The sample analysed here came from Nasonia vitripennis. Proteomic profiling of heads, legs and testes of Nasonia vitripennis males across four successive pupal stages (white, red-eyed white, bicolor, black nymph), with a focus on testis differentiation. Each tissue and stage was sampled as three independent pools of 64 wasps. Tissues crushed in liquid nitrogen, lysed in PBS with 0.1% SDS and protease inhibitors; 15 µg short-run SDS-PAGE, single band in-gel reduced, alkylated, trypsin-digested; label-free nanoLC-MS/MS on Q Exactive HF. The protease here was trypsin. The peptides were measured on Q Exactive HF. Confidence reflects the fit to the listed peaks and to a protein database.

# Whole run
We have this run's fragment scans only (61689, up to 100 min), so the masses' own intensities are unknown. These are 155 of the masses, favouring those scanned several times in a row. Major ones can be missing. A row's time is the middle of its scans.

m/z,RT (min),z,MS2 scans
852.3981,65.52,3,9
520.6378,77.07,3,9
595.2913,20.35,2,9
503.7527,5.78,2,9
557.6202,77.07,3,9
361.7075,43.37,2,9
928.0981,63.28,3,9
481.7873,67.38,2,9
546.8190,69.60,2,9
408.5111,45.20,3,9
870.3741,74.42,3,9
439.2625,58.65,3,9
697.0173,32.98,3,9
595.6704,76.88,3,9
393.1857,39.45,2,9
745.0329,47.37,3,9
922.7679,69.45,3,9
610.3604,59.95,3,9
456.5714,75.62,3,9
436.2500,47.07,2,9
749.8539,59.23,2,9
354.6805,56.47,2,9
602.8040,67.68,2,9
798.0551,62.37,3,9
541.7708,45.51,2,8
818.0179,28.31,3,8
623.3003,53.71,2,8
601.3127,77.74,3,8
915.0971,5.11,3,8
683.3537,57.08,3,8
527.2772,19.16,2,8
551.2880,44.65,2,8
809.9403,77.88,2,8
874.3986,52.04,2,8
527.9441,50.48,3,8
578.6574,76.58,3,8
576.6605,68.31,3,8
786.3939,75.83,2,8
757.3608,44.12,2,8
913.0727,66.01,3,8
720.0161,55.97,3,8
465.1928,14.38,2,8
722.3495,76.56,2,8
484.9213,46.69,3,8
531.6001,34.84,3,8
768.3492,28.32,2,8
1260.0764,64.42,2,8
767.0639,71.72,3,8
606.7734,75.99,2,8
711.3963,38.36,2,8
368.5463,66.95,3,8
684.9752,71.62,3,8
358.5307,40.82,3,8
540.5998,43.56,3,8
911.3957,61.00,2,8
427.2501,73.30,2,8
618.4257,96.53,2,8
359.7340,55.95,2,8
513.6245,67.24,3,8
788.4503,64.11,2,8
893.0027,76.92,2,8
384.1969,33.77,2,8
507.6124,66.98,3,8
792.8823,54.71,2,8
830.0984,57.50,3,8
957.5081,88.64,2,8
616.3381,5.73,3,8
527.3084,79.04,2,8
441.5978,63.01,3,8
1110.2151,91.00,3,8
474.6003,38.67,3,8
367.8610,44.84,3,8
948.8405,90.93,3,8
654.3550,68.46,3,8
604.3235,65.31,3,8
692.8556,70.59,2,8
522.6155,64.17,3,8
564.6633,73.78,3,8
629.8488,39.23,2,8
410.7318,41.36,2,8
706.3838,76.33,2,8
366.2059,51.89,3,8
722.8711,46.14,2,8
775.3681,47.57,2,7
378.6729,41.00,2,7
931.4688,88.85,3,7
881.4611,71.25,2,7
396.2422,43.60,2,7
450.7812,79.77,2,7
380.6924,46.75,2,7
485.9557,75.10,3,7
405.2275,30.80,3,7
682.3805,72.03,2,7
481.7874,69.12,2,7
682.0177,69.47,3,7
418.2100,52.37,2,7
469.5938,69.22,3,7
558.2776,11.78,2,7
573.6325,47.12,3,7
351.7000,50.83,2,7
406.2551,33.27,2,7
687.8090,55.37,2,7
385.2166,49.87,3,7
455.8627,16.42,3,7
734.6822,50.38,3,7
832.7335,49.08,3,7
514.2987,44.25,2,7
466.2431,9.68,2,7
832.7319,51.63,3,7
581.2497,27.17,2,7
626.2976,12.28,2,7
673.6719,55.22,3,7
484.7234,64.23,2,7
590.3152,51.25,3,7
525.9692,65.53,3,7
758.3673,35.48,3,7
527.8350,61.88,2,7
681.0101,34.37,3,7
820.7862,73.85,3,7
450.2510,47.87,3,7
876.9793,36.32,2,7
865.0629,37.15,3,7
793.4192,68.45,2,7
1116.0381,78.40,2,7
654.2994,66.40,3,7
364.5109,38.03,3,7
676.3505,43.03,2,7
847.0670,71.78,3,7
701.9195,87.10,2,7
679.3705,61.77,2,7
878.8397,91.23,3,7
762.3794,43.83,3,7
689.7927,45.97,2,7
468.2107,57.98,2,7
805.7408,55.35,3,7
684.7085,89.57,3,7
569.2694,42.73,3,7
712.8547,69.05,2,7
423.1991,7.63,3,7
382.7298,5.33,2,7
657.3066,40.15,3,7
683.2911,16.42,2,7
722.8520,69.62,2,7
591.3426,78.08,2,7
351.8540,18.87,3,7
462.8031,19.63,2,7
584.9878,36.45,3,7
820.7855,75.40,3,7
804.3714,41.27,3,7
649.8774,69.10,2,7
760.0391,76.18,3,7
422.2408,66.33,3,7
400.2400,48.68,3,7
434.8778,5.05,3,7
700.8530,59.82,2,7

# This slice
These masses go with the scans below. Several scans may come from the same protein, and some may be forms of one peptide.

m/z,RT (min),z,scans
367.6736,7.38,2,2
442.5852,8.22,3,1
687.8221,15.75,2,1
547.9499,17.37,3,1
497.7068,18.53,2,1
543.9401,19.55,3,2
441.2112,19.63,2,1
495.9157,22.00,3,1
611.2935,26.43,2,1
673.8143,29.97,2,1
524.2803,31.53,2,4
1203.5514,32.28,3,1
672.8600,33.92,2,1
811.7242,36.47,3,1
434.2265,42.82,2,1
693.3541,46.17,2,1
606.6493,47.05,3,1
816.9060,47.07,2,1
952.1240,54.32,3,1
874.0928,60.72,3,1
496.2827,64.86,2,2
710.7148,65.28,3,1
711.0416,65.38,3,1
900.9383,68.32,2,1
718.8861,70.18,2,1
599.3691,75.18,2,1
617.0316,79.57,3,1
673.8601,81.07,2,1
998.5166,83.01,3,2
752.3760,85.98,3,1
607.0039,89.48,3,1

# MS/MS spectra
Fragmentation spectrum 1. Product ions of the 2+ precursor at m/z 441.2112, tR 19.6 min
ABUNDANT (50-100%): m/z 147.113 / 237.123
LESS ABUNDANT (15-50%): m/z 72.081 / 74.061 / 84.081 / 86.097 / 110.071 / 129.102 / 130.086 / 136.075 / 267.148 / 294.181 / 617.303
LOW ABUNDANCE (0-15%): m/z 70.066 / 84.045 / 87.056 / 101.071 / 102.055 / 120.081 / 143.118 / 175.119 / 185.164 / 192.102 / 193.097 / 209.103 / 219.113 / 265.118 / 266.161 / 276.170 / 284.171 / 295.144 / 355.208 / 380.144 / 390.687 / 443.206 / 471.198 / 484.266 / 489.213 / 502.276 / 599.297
Best match: TYDFAHK
Match confidence: 0.99
Protein: Uncharacterized protein (107980893, A0A7M7IQM1)
Fragment annotation:
74.06: a1
84.08: Imm-K-NH3
110.07: Imm-H
120.08: Imm-F
129.10: y1-H2O
130.09: y1-NH3
136.08: Imm-Y
147.11: y1
209.10: internal AH
219.11: internal FA
237.12: a2
265.12: b2
266.16: y2-H2O
284.17: y2
355.21: y3
380.14: b3
390.69: y6²⁺
471.20: internal DFAH
484.27: y4-H2O
502.28: y4
599.30: y5-H2O
617.30: y5

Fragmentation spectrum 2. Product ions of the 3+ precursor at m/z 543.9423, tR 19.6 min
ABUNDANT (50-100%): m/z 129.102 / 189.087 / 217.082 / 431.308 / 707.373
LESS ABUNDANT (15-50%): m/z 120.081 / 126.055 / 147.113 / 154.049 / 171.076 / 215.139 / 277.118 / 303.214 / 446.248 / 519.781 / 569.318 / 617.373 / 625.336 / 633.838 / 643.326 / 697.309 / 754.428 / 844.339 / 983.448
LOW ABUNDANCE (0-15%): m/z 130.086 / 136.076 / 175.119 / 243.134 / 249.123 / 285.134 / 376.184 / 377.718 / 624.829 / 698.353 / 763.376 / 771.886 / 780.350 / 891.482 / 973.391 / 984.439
Best match: SEFEVFHHADKRK
Match confidence: 0.99
Protein: Uncharacterized protein (107980893, A0A7M7IQM1)
Fragment annotation:
120.08: Imm-F
129.10: y1-H2O
130.09: y1-NH3
147.11: y1
189.09: a2
217.08: b2
249.12: internal EF-CO
277.12: internal EF
285.13: internal FH
303.21: y2
376.18: internal FEV
377.72: y6²⁺
431.31: y3
446.25: y7²⁺
519.78: y8²⁺
569.32: y9²⁺
617.37: y5
624.83: y10-H2O²⁺
625.34: y10-H2O²⁺ iso1
633.84: y10²⁺
707.37: y11²⁺
754.43: y6
763.38: y12-NH3²⁺
771.89: y12²⁺
891.48: y7

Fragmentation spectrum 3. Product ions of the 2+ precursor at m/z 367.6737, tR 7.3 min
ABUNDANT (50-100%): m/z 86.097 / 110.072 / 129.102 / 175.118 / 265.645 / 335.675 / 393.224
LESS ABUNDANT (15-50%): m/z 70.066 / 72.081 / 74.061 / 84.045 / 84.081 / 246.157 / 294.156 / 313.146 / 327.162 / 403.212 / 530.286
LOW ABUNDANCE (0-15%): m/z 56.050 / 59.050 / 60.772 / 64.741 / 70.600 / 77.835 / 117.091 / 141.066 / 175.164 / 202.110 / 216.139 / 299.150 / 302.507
Best match: unknown

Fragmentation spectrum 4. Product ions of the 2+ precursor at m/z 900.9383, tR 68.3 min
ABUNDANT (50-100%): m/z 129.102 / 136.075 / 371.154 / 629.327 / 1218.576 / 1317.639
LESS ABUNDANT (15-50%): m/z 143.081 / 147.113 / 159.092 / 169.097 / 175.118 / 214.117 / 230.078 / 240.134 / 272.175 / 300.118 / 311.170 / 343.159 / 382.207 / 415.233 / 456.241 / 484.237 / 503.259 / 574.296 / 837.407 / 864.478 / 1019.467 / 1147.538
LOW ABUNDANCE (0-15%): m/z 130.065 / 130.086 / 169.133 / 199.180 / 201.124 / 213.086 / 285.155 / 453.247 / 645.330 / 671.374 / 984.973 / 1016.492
Best match: SPDAIVAQFQDPEVER
Match confidence: 0.99
Protein: Sema domain-containing protein (A0A7M7QRF8)
Fragment annotation:
175.12: y1
300.12: b3
343.16: a4
371.15: b4
456.24: a5
484.24: b5
629.33: y5
1019.47: y8
1147.54: y9
1218.58: y10
1317.64: y11

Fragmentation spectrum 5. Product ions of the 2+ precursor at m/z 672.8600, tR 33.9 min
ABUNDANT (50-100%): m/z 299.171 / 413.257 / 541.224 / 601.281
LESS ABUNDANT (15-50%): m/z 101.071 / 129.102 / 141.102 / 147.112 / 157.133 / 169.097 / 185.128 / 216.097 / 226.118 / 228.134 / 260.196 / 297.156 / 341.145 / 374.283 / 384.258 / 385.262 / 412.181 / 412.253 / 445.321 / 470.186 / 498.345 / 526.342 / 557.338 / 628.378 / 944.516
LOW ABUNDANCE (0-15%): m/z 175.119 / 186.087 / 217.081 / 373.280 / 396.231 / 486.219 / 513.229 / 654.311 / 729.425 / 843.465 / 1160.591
Best match: ALSETNTAPSVVR
Match confidence: 0.99
Protein: CCR4-NOT transcription complex subunit 1 (A0A7M7LSC3)
Fragment annotation:
157.13: a2
175.12: y1
185.13: b2
557.34: y5
628.38: y6
729.43: y7
843.47: y8
944.52: y9
1160.59: y11

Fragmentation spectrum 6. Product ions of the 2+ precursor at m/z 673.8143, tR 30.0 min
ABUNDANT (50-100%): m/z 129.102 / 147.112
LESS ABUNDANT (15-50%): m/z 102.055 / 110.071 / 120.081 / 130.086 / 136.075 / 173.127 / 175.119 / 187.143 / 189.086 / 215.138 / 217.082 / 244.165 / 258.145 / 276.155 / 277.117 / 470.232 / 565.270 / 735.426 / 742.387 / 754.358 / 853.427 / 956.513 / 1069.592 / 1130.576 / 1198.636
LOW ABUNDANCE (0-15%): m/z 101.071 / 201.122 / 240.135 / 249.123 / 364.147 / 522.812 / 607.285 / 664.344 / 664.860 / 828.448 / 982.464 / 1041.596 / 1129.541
Best match: SEFEVFHHADK picked at isotope +1
Match confidence: 0.99
Protein: Uncharacterized protein (107980893, A0A7M7IQM1)
Fragment annotation:
102.06: Imm-E
110.07: Imm-H
120.08: Imm-F
129.10: y1-H2O
130.09: y1-NH3
147.11: y1
189.09: a2
217.08: b2
364.15: b3
470.23: y4
565.27: y9²⁺
607.29: y5
754.36: y6
853.43: y7
982.46: y8
1129.54: y9

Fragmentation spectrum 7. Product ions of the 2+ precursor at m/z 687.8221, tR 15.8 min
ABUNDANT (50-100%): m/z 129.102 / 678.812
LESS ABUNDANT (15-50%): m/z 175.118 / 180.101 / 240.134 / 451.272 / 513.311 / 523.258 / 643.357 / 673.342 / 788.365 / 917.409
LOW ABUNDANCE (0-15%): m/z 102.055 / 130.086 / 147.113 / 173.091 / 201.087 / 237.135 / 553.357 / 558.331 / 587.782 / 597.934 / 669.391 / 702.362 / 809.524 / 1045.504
Best match: EAEKEDC(+57.02)PQIR
Match confidence: 0.99
Protein: N-acetyltransferase domain-containing protein (A0A7M7HGU6)
Fragment annotation:
102.06: a1
173.09: a2
175.12: y1
201.09: b2
513.31: y4
523.26: y8²⁺
587.78: y9²⁺
673.34: y5
678.81: precursor-H2O²⁺
788.37: y6
917.41: y7
1045.50: y8

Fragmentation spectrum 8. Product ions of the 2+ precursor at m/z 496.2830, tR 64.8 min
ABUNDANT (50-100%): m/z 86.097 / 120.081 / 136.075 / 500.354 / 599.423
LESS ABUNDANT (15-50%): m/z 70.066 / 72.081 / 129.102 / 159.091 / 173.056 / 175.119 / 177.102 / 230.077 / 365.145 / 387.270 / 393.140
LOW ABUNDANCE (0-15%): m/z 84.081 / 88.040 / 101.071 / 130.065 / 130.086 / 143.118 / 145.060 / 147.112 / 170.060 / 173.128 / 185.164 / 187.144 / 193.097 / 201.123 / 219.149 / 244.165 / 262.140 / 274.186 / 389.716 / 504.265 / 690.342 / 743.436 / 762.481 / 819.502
Best match: DGGYVLLVR
Match confidence: 0.99
Protein: Uncharacterized protein (107980893, A0A7M7IQM1)
Fragment annotation:
72.08: Imm-V
86.10: Imm-L/I
88.04: a1
136.08: Imm-Y
145.06: a2
173.06: b2
175.12: y1
230.08: b3
274.19: y2
365.15: a4
387.27: y3
393.14: b4
500.35: y4
599.42: y5
762.48: y6
819.50: y7

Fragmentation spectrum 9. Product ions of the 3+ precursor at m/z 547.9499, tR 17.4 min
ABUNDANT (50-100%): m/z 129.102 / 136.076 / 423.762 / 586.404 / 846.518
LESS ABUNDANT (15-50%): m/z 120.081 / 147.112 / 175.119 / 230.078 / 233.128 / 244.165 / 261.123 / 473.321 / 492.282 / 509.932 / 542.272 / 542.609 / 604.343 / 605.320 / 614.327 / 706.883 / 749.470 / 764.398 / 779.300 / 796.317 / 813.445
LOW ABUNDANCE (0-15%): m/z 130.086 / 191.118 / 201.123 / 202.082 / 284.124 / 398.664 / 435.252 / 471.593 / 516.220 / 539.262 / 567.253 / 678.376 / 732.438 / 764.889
Best match: NDGKEDHPYLAVKR
Match confidence: 0.99
Protein: Uncharacterized protein (107980893, A0A7M7IQM1)
Fragment annotation:
136.08: Imm-Y
175.12: y1
202.08: a2
230.08: b2
233.13: internal PY-CO
261.12: internal PY
398.66: b7²⁺
423.76: y7²⁺
471.59: y12³⁺
473.32: y4
509.93: y13³⁺
542.27: precursor-NH3³⁺
542.61: precursor-NH3³⁺ iso1
586.40: y5
605.32: y10-H2O²⁺
614.33: y10²⁺
678.38: y11²⁺
706.88: y12²⁺
732.44: y6-NH3
749.47: y6
764.40: y13²⁺
779.30: b7-NH3
796.32: b7
846.52: y7

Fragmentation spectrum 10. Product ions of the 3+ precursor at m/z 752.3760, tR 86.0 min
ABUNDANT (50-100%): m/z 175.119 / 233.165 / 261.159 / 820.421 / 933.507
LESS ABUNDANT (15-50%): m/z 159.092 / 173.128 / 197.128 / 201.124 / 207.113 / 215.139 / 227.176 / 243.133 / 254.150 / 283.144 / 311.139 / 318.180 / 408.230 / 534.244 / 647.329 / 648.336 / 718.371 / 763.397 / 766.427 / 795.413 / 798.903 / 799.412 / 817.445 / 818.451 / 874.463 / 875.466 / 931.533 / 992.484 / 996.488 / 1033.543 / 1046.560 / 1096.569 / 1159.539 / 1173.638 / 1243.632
Best match: ASIELNFHALYSNFLDC(+57.02)LK
Match confidence: 0.90
Protein: CCR4-NOT transcription complex subunit 1 (A0A7M7LSC3)
Fragment annotation:
254.15: b3-H2O
648.34: y5
795.41: y6
992.48: y16²⁺
996.49: y8
1096.57: b10
1159.54: y9

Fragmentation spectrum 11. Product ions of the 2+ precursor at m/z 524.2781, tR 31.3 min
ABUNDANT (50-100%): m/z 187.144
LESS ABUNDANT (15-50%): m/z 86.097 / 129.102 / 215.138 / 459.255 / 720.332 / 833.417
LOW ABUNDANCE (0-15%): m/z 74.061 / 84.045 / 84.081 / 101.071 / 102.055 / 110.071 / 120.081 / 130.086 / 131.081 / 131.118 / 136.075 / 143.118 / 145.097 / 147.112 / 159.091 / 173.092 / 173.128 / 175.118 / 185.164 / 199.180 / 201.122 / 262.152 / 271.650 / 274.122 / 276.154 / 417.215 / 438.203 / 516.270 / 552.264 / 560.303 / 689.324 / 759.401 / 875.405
Best match: TILC(+57.02)TPTGGK
Match confidence: 0.99
Protein: 40S ribosomal protein S27 (A0A7M7ISK7)
Fragment annotation:
74.06: a1
84.08: Imm-K-NH3
86.10: Imm-L/I
129.10: y1-H2O
130.09: y1-NH3
147.11: y1
187.14: a2
215.14: b2
271.65: y6-H2O²⁺
274.12: internal LC(+57.02)
417.22: y8²⁺
459.26: y5
560.30: y6
720.33: y7
833.42: y8

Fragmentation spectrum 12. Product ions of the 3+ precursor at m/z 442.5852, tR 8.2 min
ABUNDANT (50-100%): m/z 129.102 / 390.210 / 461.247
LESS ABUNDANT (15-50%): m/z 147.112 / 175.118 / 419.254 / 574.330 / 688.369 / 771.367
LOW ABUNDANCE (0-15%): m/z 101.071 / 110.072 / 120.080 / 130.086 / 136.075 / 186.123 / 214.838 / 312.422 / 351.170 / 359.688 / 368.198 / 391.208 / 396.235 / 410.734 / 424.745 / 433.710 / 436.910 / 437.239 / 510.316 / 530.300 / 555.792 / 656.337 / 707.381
Best match: RKPQQNLAGASR
Match confidence: 0.99
Protein: Ubiquitin-protein ligase E3C (100124113, A0A7M7G8E7)
Fragment annotation:
101.07: Imm-Q
175.12: y1
368.20: b6-NH3²⁺
390.21: y4
424.75: b7-NH3²⁺
436.91: precursor-NH3³⁺
461.25: y5
510.32: b4
574.33: y6
688.37: y7

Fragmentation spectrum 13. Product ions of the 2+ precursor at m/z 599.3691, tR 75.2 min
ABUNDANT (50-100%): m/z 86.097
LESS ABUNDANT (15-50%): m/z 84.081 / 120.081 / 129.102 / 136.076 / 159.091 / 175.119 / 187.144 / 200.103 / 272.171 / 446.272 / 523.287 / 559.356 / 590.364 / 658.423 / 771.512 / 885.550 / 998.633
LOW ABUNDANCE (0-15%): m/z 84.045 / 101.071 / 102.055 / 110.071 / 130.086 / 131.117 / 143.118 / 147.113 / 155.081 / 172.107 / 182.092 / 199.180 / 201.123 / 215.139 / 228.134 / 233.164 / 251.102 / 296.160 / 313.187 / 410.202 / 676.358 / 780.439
Best match: QALNLVISAIR
Match confidence: 0.99
Protein: CCR4-NOT transcription complex subunit 1 (A0A7M7LSC3)
Fragment annotation:
84.05: Imm-Q-NH3
86.10: Imm-L/I
101.07: a1
172.11: a2
175.12: y1
182.09: b2-H2O
200.10: b2
201.12: internal IS
228.13: internal LN
296.16: b3-NH3
313.19: b3
410.20: b4-NH3
446.27: y4
523.29: b5-NH3
559.36: y5
590.36: precursor-H2O²⁺
658.42: y6
771.51: y7
885.55: y8
998.63: y9

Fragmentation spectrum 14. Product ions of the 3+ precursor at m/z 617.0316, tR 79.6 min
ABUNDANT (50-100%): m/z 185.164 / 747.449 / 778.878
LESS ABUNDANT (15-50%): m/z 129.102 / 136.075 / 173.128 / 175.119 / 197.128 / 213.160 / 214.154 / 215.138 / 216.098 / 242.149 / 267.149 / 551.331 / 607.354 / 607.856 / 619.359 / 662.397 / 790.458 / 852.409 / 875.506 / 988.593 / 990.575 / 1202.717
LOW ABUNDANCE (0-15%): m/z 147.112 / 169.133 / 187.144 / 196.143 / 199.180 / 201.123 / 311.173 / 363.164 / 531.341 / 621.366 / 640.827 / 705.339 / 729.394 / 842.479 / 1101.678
Best match: VLTNFATLIQPVTFRK picked at isotope +1
Match confidence: 0.99
Protein: CCR4-NOT transcription complex subunit 1 (A0A7M7LSC3)
Fragment annotation:
129.10: y1-H2O
147.11: y1
185.16: a2
213.16: b2
363.16: internal TNF
551.33: y4
729.39: b7-H2O
747.45: y6
842.48: b8-H2O
875.51: y7
988.59: y8
1101.68: y9
1202.72: y10

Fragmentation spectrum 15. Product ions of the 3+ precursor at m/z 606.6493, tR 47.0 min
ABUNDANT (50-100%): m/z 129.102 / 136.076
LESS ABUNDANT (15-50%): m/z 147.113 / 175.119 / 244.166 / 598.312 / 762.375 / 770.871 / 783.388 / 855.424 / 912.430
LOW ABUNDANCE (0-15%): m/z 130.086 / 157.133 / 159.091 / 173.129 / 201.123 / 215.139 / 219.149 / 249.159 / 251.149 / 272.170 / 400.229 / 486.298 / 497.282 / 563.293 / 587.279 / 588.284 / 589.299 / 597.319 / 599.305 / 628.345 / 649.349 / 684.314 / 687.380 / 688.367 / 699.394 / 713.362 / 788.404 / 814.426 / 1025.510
Best match: VFTREEIEDGPPLSTK
Match confidence: 0.90
Protein: Ubiquitin-protein ligase E3C (100124113, A0A7M7G8E7)
Fragment annotation:
129.10: y1-H2O
130.09: y1-NH3
147.11: y1
219.15: a2
699.39: y7
762.38: b6
814.43: y8

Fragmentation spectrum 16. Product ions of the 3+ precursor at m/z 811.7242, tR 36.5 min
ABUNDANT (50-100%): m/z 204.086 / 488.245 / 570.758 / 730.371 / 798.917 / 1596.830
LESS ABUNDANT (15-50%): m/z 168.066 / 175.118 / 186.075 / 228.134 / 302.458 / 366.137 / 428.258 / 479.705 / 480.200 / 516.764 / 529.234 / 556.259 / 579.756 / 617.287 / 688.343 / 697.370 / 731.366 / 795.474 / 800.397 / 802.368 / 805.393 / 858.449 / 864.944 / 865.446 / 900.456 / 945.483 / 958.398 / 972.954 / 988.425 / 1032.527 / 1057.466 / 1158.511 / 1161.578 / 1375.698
Best match: RFHDSDAEVTIESSKIEPTDR picked at isotope +1
Match confidence: 0.99
Protein: PWWP domain-containing protein (A0A7M7R188)
Fragment annotation:
175.12: y1
479.71: b8²⁺
488.25: y4
516.76: y9²⁺
529.23: b9²⁺
556.26: b4
570.76: b10-H2O²⁺
579.76: b10²⁺
617.29: y5
688.34: y12²⁺
730.37: y6
805.39: precursor-H2O³⁺
858.45: y7
945.48: y8
958.40: b8
972.95: b17²⁺
1032.53: y9
1057.47: b9
1158.51: b10
1161.58: y10
1375.70: y12

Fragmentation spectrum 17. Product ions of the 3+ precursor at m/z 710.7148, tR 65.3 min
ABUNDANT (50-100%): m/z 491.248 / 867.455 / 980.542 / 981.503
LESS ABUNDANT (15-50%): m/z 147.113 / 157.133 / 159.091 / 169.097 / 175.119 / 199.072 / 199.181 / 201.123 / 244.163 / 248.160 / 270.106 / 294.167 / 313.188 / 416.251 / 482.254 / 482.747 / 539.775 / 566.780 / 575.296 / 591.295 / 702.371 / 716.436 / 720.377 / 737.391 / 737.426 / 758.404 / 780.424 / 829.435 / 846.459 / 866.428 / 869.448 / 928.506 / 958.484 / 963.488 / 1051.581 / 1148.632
Best match: HRPLDTFNPALSGQLFSTK picked at isotope +1
Match confidence: 0.99
Protein: CCR4-NOT transcription complex subunit 1 (A0A7M7LSC3)
Fragment annotation:
147.11: y1
169.10: internal PA
201.12: internal LS
248.16: y2
294.17: b2
491.25: b8²⁺
539.78: b9²⁺
566.78: b10-NH3²⁺
575.30: b10²⁺
702.37: b6-H2O
720.38: b6
780.42: y7
867.46: b7
963.49: b8-H2O
980.54: y9
981.50: b8
1051.58: y10
1148.63: y11

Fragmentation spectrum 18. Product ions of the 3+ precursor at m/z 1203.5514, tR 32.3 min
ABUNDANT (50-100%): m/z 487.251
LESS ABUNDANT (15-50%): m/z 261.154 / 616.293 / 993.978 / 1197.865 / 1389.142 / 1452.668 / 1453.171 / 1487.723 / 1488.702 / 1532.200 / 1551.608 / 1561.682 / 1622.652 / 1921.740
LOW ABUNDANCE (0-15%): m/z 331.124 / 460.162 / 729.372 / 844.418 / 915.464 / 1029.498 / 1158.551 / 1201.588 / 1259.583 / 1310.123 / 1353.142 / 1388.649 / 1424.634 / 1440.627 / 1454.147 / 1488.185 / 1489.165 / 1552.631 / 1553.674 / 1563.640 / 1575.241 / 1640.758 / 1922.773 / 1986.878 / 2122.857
Best match: SNEESSAGAASTDKSEAPSDSISNKNESVIEPENK
Match confidence: 0.99
Protein: PWWP domain-containing protein (A0A7M7R188)
Fragment annotation:
261.15: y2
331.12: b3
460.16: b4
487.25: y4
616.29: y5
729.37: y6
844.42: y15²⁺
915.46: y8
993.98: y18²⁺
1029.50: y19²⁺
1158.55: y10
1197.87: precursor-NH3³⁺
1201.59: y22²⁺
1353.14: y25²⁺
1388.65: y26²⁺
1389.14: y26²⁺ iso1
1440.63: b29²⁺
1452.67: y28²⁺
1453.17: y28²⁺ iso1
1487.72: y13
1488.19: y29²⁺
1551.61: b16
1561.68: b31²⁺
1575.24: y31²⁺
1622.65: b17
1921.74: b20

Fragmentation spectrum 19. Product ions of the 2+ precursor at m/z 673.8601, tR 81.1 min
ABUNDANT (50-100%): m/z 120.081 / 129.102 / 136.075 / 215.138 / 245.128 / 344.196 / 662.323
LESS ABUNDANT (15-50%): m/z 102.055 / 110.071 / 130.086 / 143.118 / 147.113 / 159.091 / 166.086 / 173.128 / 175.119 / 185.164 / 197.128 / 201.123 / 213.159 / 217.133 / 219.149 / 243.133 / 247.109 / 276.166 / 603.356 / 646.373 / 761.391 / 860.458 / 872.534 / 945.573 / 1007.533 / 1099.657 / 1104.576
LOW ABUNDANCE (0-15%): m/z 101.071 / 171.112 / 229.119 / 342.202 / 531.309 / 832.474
Best match: EIPFVVPFNER
Match confidence: 0.99
Protein: Ubiquitin-protein ligase E3C (100124113, A0A7M7G8E7)
Fragment annotation:
102.06: a1
120.08: Imm-F
175.12: y1
215.14: a2
243.13: b2
344.20: internal PFV
662.32: y5
761.39: y6
860.46: y7
1007.53: y8
1104.58: y9

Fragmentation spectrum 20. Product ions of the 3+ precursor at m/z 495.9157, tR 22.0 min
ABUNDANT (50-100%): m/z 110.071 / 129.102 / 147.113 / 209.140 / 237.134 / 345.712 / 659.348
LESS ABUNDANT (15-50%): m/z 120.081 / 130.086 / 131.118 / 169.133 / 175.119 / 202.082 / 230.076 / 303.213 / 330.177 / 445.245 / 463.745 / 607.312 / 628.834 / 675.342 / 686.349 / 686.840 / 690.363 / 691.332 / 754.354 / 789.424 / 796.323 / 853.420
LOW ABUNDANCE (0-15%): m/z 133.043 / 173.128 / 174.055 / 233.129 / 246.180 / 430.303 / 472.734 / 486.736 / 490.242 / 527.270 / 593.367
Relative to scan 9, the neutral mass is about 156.10 Da lighter. The peaks in common include that scan's b2 and b7. Moved by the same mass, divided by the ion's charge: scan 9's y5 to 430.30 (y4 here), y6 to 593.37 (y5 here), y7²⁺ to 345.71 (y6²⁺ here), y12²⁺ to 628.83 (y11²⁺ here), y13²⁺ to 686.35 (y12²⁺ here).
Best match: NDGKEDHPYLAVK
Match confidence: 0.99
Protein: Uncharacterized protein (107980893, A0A7M7IQM1)
Fragment annotation:
110.07: Imm-H
129.10: y1-H2O
130.09: y1-NH3
147.11: y1
202.08: a2
230.08: b2
246.18: y2
345.71: y6²⁺
430.30: y4
445.25: internal PYLA
490.24: precursor-NH3³⁺
527.27: y9-H2O²⁺
593.37: y5
628.83: y11²⁺
686.35: y12²⁺
796.32: b7

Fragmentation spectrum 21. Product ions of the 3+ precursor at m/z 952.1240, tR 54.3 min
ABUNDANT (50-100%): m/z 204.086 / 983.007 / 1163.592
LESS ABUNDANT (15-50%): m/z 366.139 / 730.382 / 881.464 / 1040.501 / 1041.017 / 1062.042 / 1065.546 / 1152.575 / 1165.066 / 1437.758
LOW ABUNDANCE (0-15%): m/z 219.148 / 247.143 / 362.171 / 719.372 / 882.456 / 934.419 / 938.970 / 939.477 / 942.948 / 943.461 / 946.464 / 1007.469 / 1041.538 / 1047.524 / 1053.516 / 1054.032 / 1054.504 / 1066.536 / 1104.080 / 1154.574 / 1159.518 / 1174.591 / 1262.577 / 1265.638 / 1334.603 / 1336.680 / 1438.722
Best match: FVDPN(+730.26)ITAISPTHGPVSGGTR picked at isotope +1
Match confidence: 0.90
Protein: Sema domain-containing protein (A0A7M7QRF8)
Fragment annotation:
204.09: HexNAc
219.15: a2
247.14: b2
362.17: b3
366.14: HexHexNAc
719.37: y15²⁺
730.38: y8
881.46: y18²⁺
938.97: y19²⁺
939.48: y19²⁺ iso1
1041.54: b10-NH3
1047.52: y11-H2O
1062.04: Y0²⁺
1065.55: y11
1152.58: y12
1163.59: Y1²⁺
1265.64: y13
1336.68: y14
1437.76: y15

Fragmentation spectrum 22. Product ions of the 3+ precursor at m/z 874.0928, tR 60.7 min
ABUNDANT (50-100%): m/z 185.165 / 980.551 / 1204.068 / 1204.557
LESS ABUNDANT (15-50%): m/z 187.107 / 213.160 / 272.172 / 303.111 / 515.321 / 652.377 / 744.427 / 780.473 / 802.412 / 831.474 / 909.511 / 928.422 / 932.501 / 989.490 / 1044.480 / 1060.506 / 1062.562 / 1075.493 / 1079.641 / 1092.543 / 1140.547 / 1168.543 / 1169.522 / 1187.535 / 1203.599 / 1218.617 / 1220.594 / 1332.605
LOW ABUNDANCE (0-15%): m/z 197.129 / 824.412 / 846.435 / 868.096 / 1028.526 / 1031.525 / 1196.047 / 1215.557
Best match: DVSFDHNLFGTC(+57.02)FVAEKHPATVK picked at isotope +1
Match confidence: 0.90
Other candidates: LVAGEGDNC(+57.02)RDVIQC(+57.02)TSSGLQAIR picked at isotope +1 - 0.05
More than one sequence is compatible with the scan.
Protein: Uncharacterized protein (107980893, A0A7M7IQM1)
Fragment annotation for the first candidate:
187.11: a2
515.32: y5
652.38: y6
780.47: y7
846.44: y15²⁺
868.10: precursor-NH3³⁺
909.51: y8
928.42: b8
980.55: y9
1028.53: y18²⁺
1044.48: b18-NH3²⁺
1075.49: b9
1079.64: y10
1187.54: b21²⁺
1215.56: b11-H2O

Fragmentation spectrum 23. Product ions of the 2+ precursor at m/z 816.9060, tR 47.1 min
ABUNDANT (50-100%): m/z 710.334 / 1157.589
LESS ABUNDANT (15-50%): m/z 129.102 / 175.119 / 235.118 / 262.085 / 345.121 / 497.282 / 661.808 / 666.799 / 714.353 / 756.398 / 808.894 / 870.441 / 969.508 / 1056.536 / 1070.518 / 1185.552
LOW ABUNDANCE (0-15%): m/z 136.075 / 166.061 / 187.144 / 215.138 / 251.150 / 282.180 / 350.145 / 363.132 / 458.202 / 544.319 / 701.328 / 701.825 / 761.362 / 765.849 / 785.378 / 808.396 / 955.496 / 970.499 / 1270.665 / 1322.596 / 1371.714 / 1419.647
Best match: C(+57.02)TTITSVNPDQLQR
Match confidence: 0.99
Protein: Sema domain-containing protein (A0A7M7QRF8)
Fragment annotation:
175.12: y1
262.09: b2
345.12: b3-H2O
363.13: b3
458.20: b4-H2O
544.32: y4
756.40: y6
808.40: precursor-NH3²⁺
808.89: precursor-NH3²⁺ iso1
870.44: y7
969.51: y8
1056.54: y9
1157.59: y10
1270.67: y11
1371.71: y12

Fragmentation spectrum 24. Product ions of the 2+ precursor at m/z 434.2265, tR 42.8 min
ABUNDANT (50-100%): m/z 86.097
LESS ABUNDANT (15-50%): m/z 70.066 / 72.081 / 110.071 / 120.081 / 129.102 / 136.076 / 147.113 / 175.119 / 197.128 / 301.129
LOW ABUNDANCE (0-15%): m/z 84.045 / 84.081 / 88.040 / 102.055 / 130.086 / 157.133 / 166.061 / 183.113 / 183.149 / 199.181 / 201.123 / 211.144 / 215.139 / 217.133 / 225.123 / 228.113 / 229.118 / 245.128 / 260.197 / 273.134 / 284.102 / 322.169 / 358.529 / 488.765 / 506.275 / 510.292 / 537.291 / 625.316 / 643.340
Best match: ELDSYLK
Match confidence: 0.90
Other candidates: ELYSDLK - 0.05
More than one sequence is compatible with the scan.
Protein: CCR4-NOT transcription complex subunit 1 (A0A7M7LSC3)
Fragment annotation for the first candidate:
84.05: Imm-E-H2O
84.08: Imm-K-NH3
86.10: Imm-L/I
88.04: Imm-D
102.06: a1
129.10: y1-H2O
130.09: y1-NH3
136.08: Imm-Y
147.11: y1
215.14: a2
225.12: b2-H2O
260.20: y2
510.29: y4
625.32: y5

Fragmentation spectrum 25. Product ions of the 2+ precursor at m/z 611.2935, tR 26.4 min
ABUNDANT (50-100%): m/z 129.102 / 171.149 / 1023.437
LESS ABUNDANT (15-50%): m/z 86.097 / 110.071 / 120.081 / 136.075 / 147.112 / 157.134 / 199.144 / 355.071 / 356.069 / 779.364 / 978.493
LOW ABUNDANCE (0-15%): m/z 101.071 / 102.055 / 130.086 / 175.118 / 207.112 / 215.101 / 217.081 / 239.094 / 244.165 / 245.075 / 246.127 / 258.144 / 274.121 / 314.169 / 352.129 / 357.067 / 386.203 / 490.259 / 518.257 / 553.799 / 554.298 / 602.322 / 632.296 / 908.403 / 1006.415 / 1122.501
Best match: VVDEFNDQQK
Match confidence: 0.99
Protein: Ubiquitin-protein ligase E3C (100124113, A0A7M7G8E7)
Fragment annotation:
101.07: Imm-Q
102.06: Imm-E
120.08: Imm-F
129.10: y1-H2O
130.09: y1-NH3
147.11: y1
171.15: a2
199.14: b2
215.10: internal VD
217.08: internal DE-CO
245.08: internal DE
258.14: y2-NH3
314.17: b3
386.20: y3-NH3
518.26: y4
632.30: y5
779.36: y6
908.40: y7
1006.42: y8-NH3
1023.44: y8
1122.50: y9

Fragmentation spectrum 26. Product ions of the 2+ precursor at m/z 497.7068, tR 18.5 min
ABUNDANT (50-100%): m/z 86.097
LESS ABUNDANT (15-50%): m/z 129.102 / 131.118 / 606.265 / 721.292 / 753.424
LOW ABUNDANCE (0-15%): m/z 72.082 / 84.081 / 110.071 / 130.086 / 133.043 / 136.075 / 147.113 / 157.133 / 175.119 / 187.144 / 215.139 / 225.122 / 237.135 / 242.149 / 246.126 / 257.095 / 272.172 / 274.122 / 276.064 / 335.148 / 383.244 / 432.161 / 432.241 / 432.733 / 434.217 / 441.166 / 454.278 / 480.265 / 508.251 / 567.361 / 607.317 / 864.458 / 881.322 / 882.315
Best match: LC(+57.02)DGDVC(+57.02)R
Match confidence: 0.99
Protein: Uncharacterized protein (107980893, A0A7M7IQM1)
Fragment annotation:
72.08: Imm-V
86.10: Imm-L/I
133.04: Imm-C(cam)
175.12: y1
246.13: a2
274.12: b2
276.06: internal C(+57.02)D
335.15: y2
432.16: y7-H2O²⁺
434.22: y3
441.17: y7²⁺
606.27: y5
721.29: y6
881.32: y7

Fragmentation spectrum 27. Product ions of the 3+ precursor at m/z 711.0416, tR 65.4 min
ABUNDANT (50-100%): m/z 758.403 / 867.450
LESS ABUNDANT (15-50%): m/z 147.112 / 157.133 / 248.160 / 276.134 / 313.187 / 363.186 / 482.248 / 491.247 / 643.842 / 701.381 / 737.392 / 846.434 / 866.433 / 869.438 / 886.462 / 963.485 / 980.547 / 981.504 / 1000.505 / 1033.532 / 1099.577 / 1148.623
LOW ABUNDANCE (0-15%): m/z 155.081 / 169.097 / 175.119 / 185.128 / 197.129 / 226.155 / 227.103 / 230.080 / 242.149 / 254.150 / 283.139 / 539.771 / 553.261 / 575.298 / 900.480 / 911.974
Best match: HRPLDTFNPALSGQLFSTK picked at isotope +2
Match confidence: 0.85
Protein: CCR4-NOT transcription complex subunit 1 (A0A7M7LSC3)
Fragment annotation:
147.11: y1
248.16: y2
283.14: internal NPA
482.25: b8-H2O²⁺
491.25: b8²⁺
539.77: b9²⁺
575.30: b10²⁺
867.45: b7
963.49: b8-H2O
980.55: y9
981.50: b8
1148.62: y11

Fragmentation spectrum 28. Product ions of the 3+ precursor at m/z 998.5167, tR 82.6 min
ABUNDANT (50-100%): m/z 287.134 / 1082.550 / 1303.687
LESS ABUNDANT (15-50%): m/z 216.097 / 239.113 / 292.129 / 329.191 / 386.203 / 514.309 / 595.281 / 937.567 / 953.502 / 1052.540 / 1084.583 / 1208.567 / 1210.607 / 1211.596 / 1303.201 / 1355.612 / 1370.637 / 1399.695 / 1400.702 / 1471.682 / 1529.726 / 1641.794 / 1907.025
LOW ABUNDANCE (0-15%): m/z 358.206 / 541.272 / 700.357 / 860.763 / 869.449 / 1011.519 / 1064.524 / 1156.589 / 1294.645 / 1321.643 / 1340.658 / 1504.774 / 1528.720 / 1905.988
Best match: TFKDIYQGVTVVGLTC(+57.02)QPYEELYIR picked at isotope +1
Match confidence: 0.90
Protein: Sema domain-containing protein (A0A7M7QRF8)
Fragment annotation:
386.20: internal QGVT
1011.52: y17-H2O²⁺
1052.54: b9
1082.55: y8
1210.61: y9
1370.64: y10
1400.70: b24-H2O²⁺
1471.68: y11
1641.79: y13

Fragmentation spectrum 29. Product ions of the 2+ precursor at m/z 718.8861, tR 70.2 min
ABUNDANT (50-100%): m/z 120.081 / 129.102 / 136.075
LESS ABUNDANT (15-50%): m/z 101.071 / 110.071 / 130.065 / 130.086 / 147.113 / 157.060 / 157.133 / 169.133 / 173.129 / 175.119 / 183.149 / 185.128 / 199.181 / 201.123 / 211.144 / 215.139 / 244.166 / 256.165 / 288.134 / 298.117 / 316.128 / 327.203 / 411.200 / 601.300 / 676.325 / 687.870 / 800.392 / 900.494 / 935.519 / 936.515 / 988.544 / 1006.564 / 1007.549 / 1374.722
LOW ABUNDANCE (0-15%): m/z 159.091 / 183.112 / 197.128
Best match: no confident match

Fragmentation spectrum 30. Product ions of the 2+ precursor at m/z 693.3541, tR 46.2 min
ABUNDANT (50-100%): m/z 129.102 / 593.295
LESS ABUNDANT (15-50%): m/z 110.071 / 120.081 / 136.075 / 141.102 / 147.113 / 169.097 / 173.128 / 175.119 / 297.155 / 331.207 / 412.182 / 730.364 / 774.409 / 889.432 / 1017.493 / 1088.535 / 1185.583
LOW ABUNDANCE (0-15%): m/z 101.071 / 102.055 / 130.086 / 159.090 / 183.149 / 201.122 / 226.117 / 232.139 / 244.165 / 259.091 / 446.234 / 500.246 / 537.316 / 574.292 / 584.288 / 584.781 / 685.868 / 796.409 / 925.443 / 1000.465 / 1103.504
Best match: SLPAQDSLQDVGR
Match confidence: 0.99
Protein: Uncharacterized protein (A0A7M7Q2G4)
Fragment annotation:
101.07: Imm-Q
141.10: internal PA-CO
169.10: internal PA
173.13: a2
175.12: y1
201.12: b2
232.14: y2
297.16: internal PAQ
331.21: y3
412.18: internal PAQD
446.23: y4
500.25: y9-H2O²⁺
574.29: y5
584.29: y11-H2O²⁺
584.78: y11-NH3²⁺
593.30: y11²⁺
774.41: y7
889.43: y8
1000.47: y9-NH3
1017.49: y9
1088.54: y10
1185.58: y11

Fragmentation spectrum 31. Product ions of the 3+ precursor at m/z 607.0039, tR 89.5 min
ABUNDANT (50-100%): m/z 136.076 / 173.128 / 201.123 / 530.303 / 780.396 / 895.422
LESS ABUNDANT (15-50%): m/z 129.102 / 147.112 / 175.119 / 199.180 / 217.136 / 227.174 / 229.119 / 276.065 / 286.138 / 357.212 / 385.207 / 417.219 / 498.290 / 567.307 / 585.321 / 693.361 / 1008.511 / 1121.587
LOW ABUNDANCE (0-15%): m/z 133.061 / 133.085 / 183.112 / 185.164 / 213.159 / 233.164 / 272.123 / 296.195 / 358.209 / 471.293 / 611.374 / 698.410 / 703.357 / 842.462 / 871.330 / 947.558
Best match: SIIGDVILLDSYINQR
Match confidence: 0.99
Protein: Zinc-hook domain-containing protein (A0A7M7G1L1)
Fragment annotation:
136.08: Imm-Y
173.13: a2
175.12: y1
183.11: b2-H2O
185.16: internal VI-CO
199.18: internal II-CO
201.12: b2
213.16: internal VI
227.17: internal II
229.12: internal LD
272.12: internal GDV
286.14: internal IGD
296.20: b3-H2O
385.21: internal IGDV
417.22: y3
530.30: y4
567.31: b6-H2O
585.32: b6
693.36: y5
698.41: b7
780.40: y6
895.42: y7
1008.51: y8
1121.59: y9

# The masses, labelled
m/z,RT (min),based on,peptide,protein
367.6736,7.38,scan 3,unlabelled,-
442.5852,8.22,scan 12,RKPQQNLAGASR,Ubiquitin-protein ligase E3C (A0A7M7G8E7)
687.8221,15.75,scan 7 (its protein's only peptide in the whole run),EAEKEDC(+57.02)PQIR,N-acetyltransferase domain-containing protein (A0A7M7HGU6) (rests on one peptide)
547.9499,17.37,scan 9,NDGKEDHPYLAVKR,Uncharacterized protein (A0A7M7IQM1)
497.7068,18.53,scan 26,LC(+57.02)DGDVC(+57.02)R,Uncharacterized protein (A0A7M7IQM1)
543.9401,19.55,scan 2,SEFEVFHHADKRK,Uncharacterized protein (A0A7M7IQM1)
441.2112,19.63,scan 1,TYDFAHK,Uncharacterized protein (A0A7M7IQM1)
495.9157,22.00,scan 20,NDGKEDHPYLAVK,Uncharacterized protein (A0A7M7IQM1)
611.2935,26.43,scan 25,VVDEFNDQQK,Ubiquitin-protein ligase E3C (A0A7M7G8E7)
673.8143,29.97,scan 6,SEFEVFHHADK picked at isotope +1,Uncharacterized protein (A0A7M7IQM1)
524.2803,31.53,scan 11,TILC(+57.02)TPTGGK,40S ribosomal protein S27 (A0A7M7ISK7)
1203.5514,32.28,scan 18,SNEESSAGAASTDKSEAPSDSISNKNESVIEPENK,PWWP domain-containing protein (A0A7M7R188)
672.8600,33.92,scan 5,ALSETNTAPSVVR,CCR4-NOT transcription complex subunit 1 (A0A7M7LSC3)
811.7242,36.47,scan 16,RFHDSDAEVTIESSKIEPTDR picked at isotope +1,PWWP domain-containing protein (A0A7M7R188)
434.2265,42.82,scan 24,ELDSYLK,CCR4-NOT transcription complex subunit 1 (A0A7M7LSC3)
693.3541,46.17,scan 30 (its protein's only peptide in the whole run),SLPAQDSLQDVGR,Uncharacterized protein (A0A7M7Q2G4) (rests on one peptide)
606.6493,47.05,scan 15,VFTREEIEDGPPLSTK,Ubiquitin-protein ligase E3C (A0A7M7G8E7)
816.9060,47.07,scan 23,C(+57.02)TTITSVNPDQLQR,Sema domain-containing protein (A0A7M7QRF8)
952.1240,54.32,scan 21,FVDPN(+730.26)ITAISPTHGPVSGGTR picked at isotope +1,Sema domain-containing protein (A0A7M7QRF8)
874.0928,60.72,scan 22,DVSFDHNLFGTC(+57.02)FVAEKHPATVK picked at isotope +1,Uncharacterized protein (A0A7M7IQM1)
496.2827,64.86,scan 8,DGGYVLLVR,Uncharacterized protein (A0A7M7IQM1)
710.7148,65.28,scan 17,HRPLDTFNPALSGQLFSTK picked at isotope +1,CCR4-NOT transcription complex subunit 1 (A0A7M7LSC3)
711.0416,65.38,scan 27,HRPLDTFNPALSGQLFSTK picked at isotope +2,CCR4-NOT transcription complex subunit 1 (A0A7M7LSC3)
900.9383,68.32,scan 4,SPDAIVAQFQDPEVER,Sema domain-containing protein (A0A7M7QRF8)
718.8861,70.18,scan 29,unlabelled,-
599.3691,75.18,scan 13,QALNLVISAIR,CCR4-NOT transcription complex subunit 1 (A0A7M7LSC3)
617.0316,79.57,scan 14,VLTNFATLIQPVTFRK picked at isotope +1,CCR4-NOT transcription complex subunit 1 (A0A7M7LSC3)
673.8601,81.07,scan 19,EIPFVVPFNER,Ubiquitin-protein ligase E3C (A0A7M7G8E7)
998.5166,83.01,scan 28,TFKDIYQGVTVVGLTC(+57.02)QPYEELYIR picked at isotope +1,Sema domain-containing protein (A0A7M7QRF8)
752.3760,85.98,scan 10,ASIELNFHALYSNFLDC(+57.02)LK,CCR4-NOT transcription complex subunit 1 (A0A7M7LSC3)
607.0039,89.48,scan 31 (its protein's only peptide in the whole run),SIIGDVILLDSYINQR,Zinc-hook domain-containing protein (A0A7M7G1L1) (rests on one peptide)

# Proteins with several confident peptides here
- Scans 1, 2, 6, 8, 9, 20, 22 and 26: 8 peptides of Uncharacterized protein (107980893, A0A7M7IQM1). These scans cover residues 61-74, 160-172, 175-182, 265-287, 302-308 and 319-327 of its 411 residues.
- Scans 4, 21, 23 and 28: 4 peptides of Sema domain-containing protein (A0A7M7QRF8). These scans cover residues 29-44, 542-555, 878-902 and 940-960 of its 1916 residues.
- Scans 5, 10, 13, 14, 17, 24 and 27: 6 peptides of CCR4-NOT transcription complex subunit 1 (A0A7M7LSC3). These scans cover residues 370-380, 697-715, 1117-1135, 1987-1999 and 2234-2256 of its 2448 residues.
- Scans 12, 15, 19 and 25: 4 peptides of Ubiquitin-protein ligase E3C (100124113, A0A7M7G8E7). These scans cover residues 10-21, 646-661, 671-681 and 984-993 of its 1067 residues.
- Scans 16 and 18: 2 peptides of PWWP domain-containing protein (A0A7M7R188). These scans cover residues 213-233 and 526-560 of its 560 residues.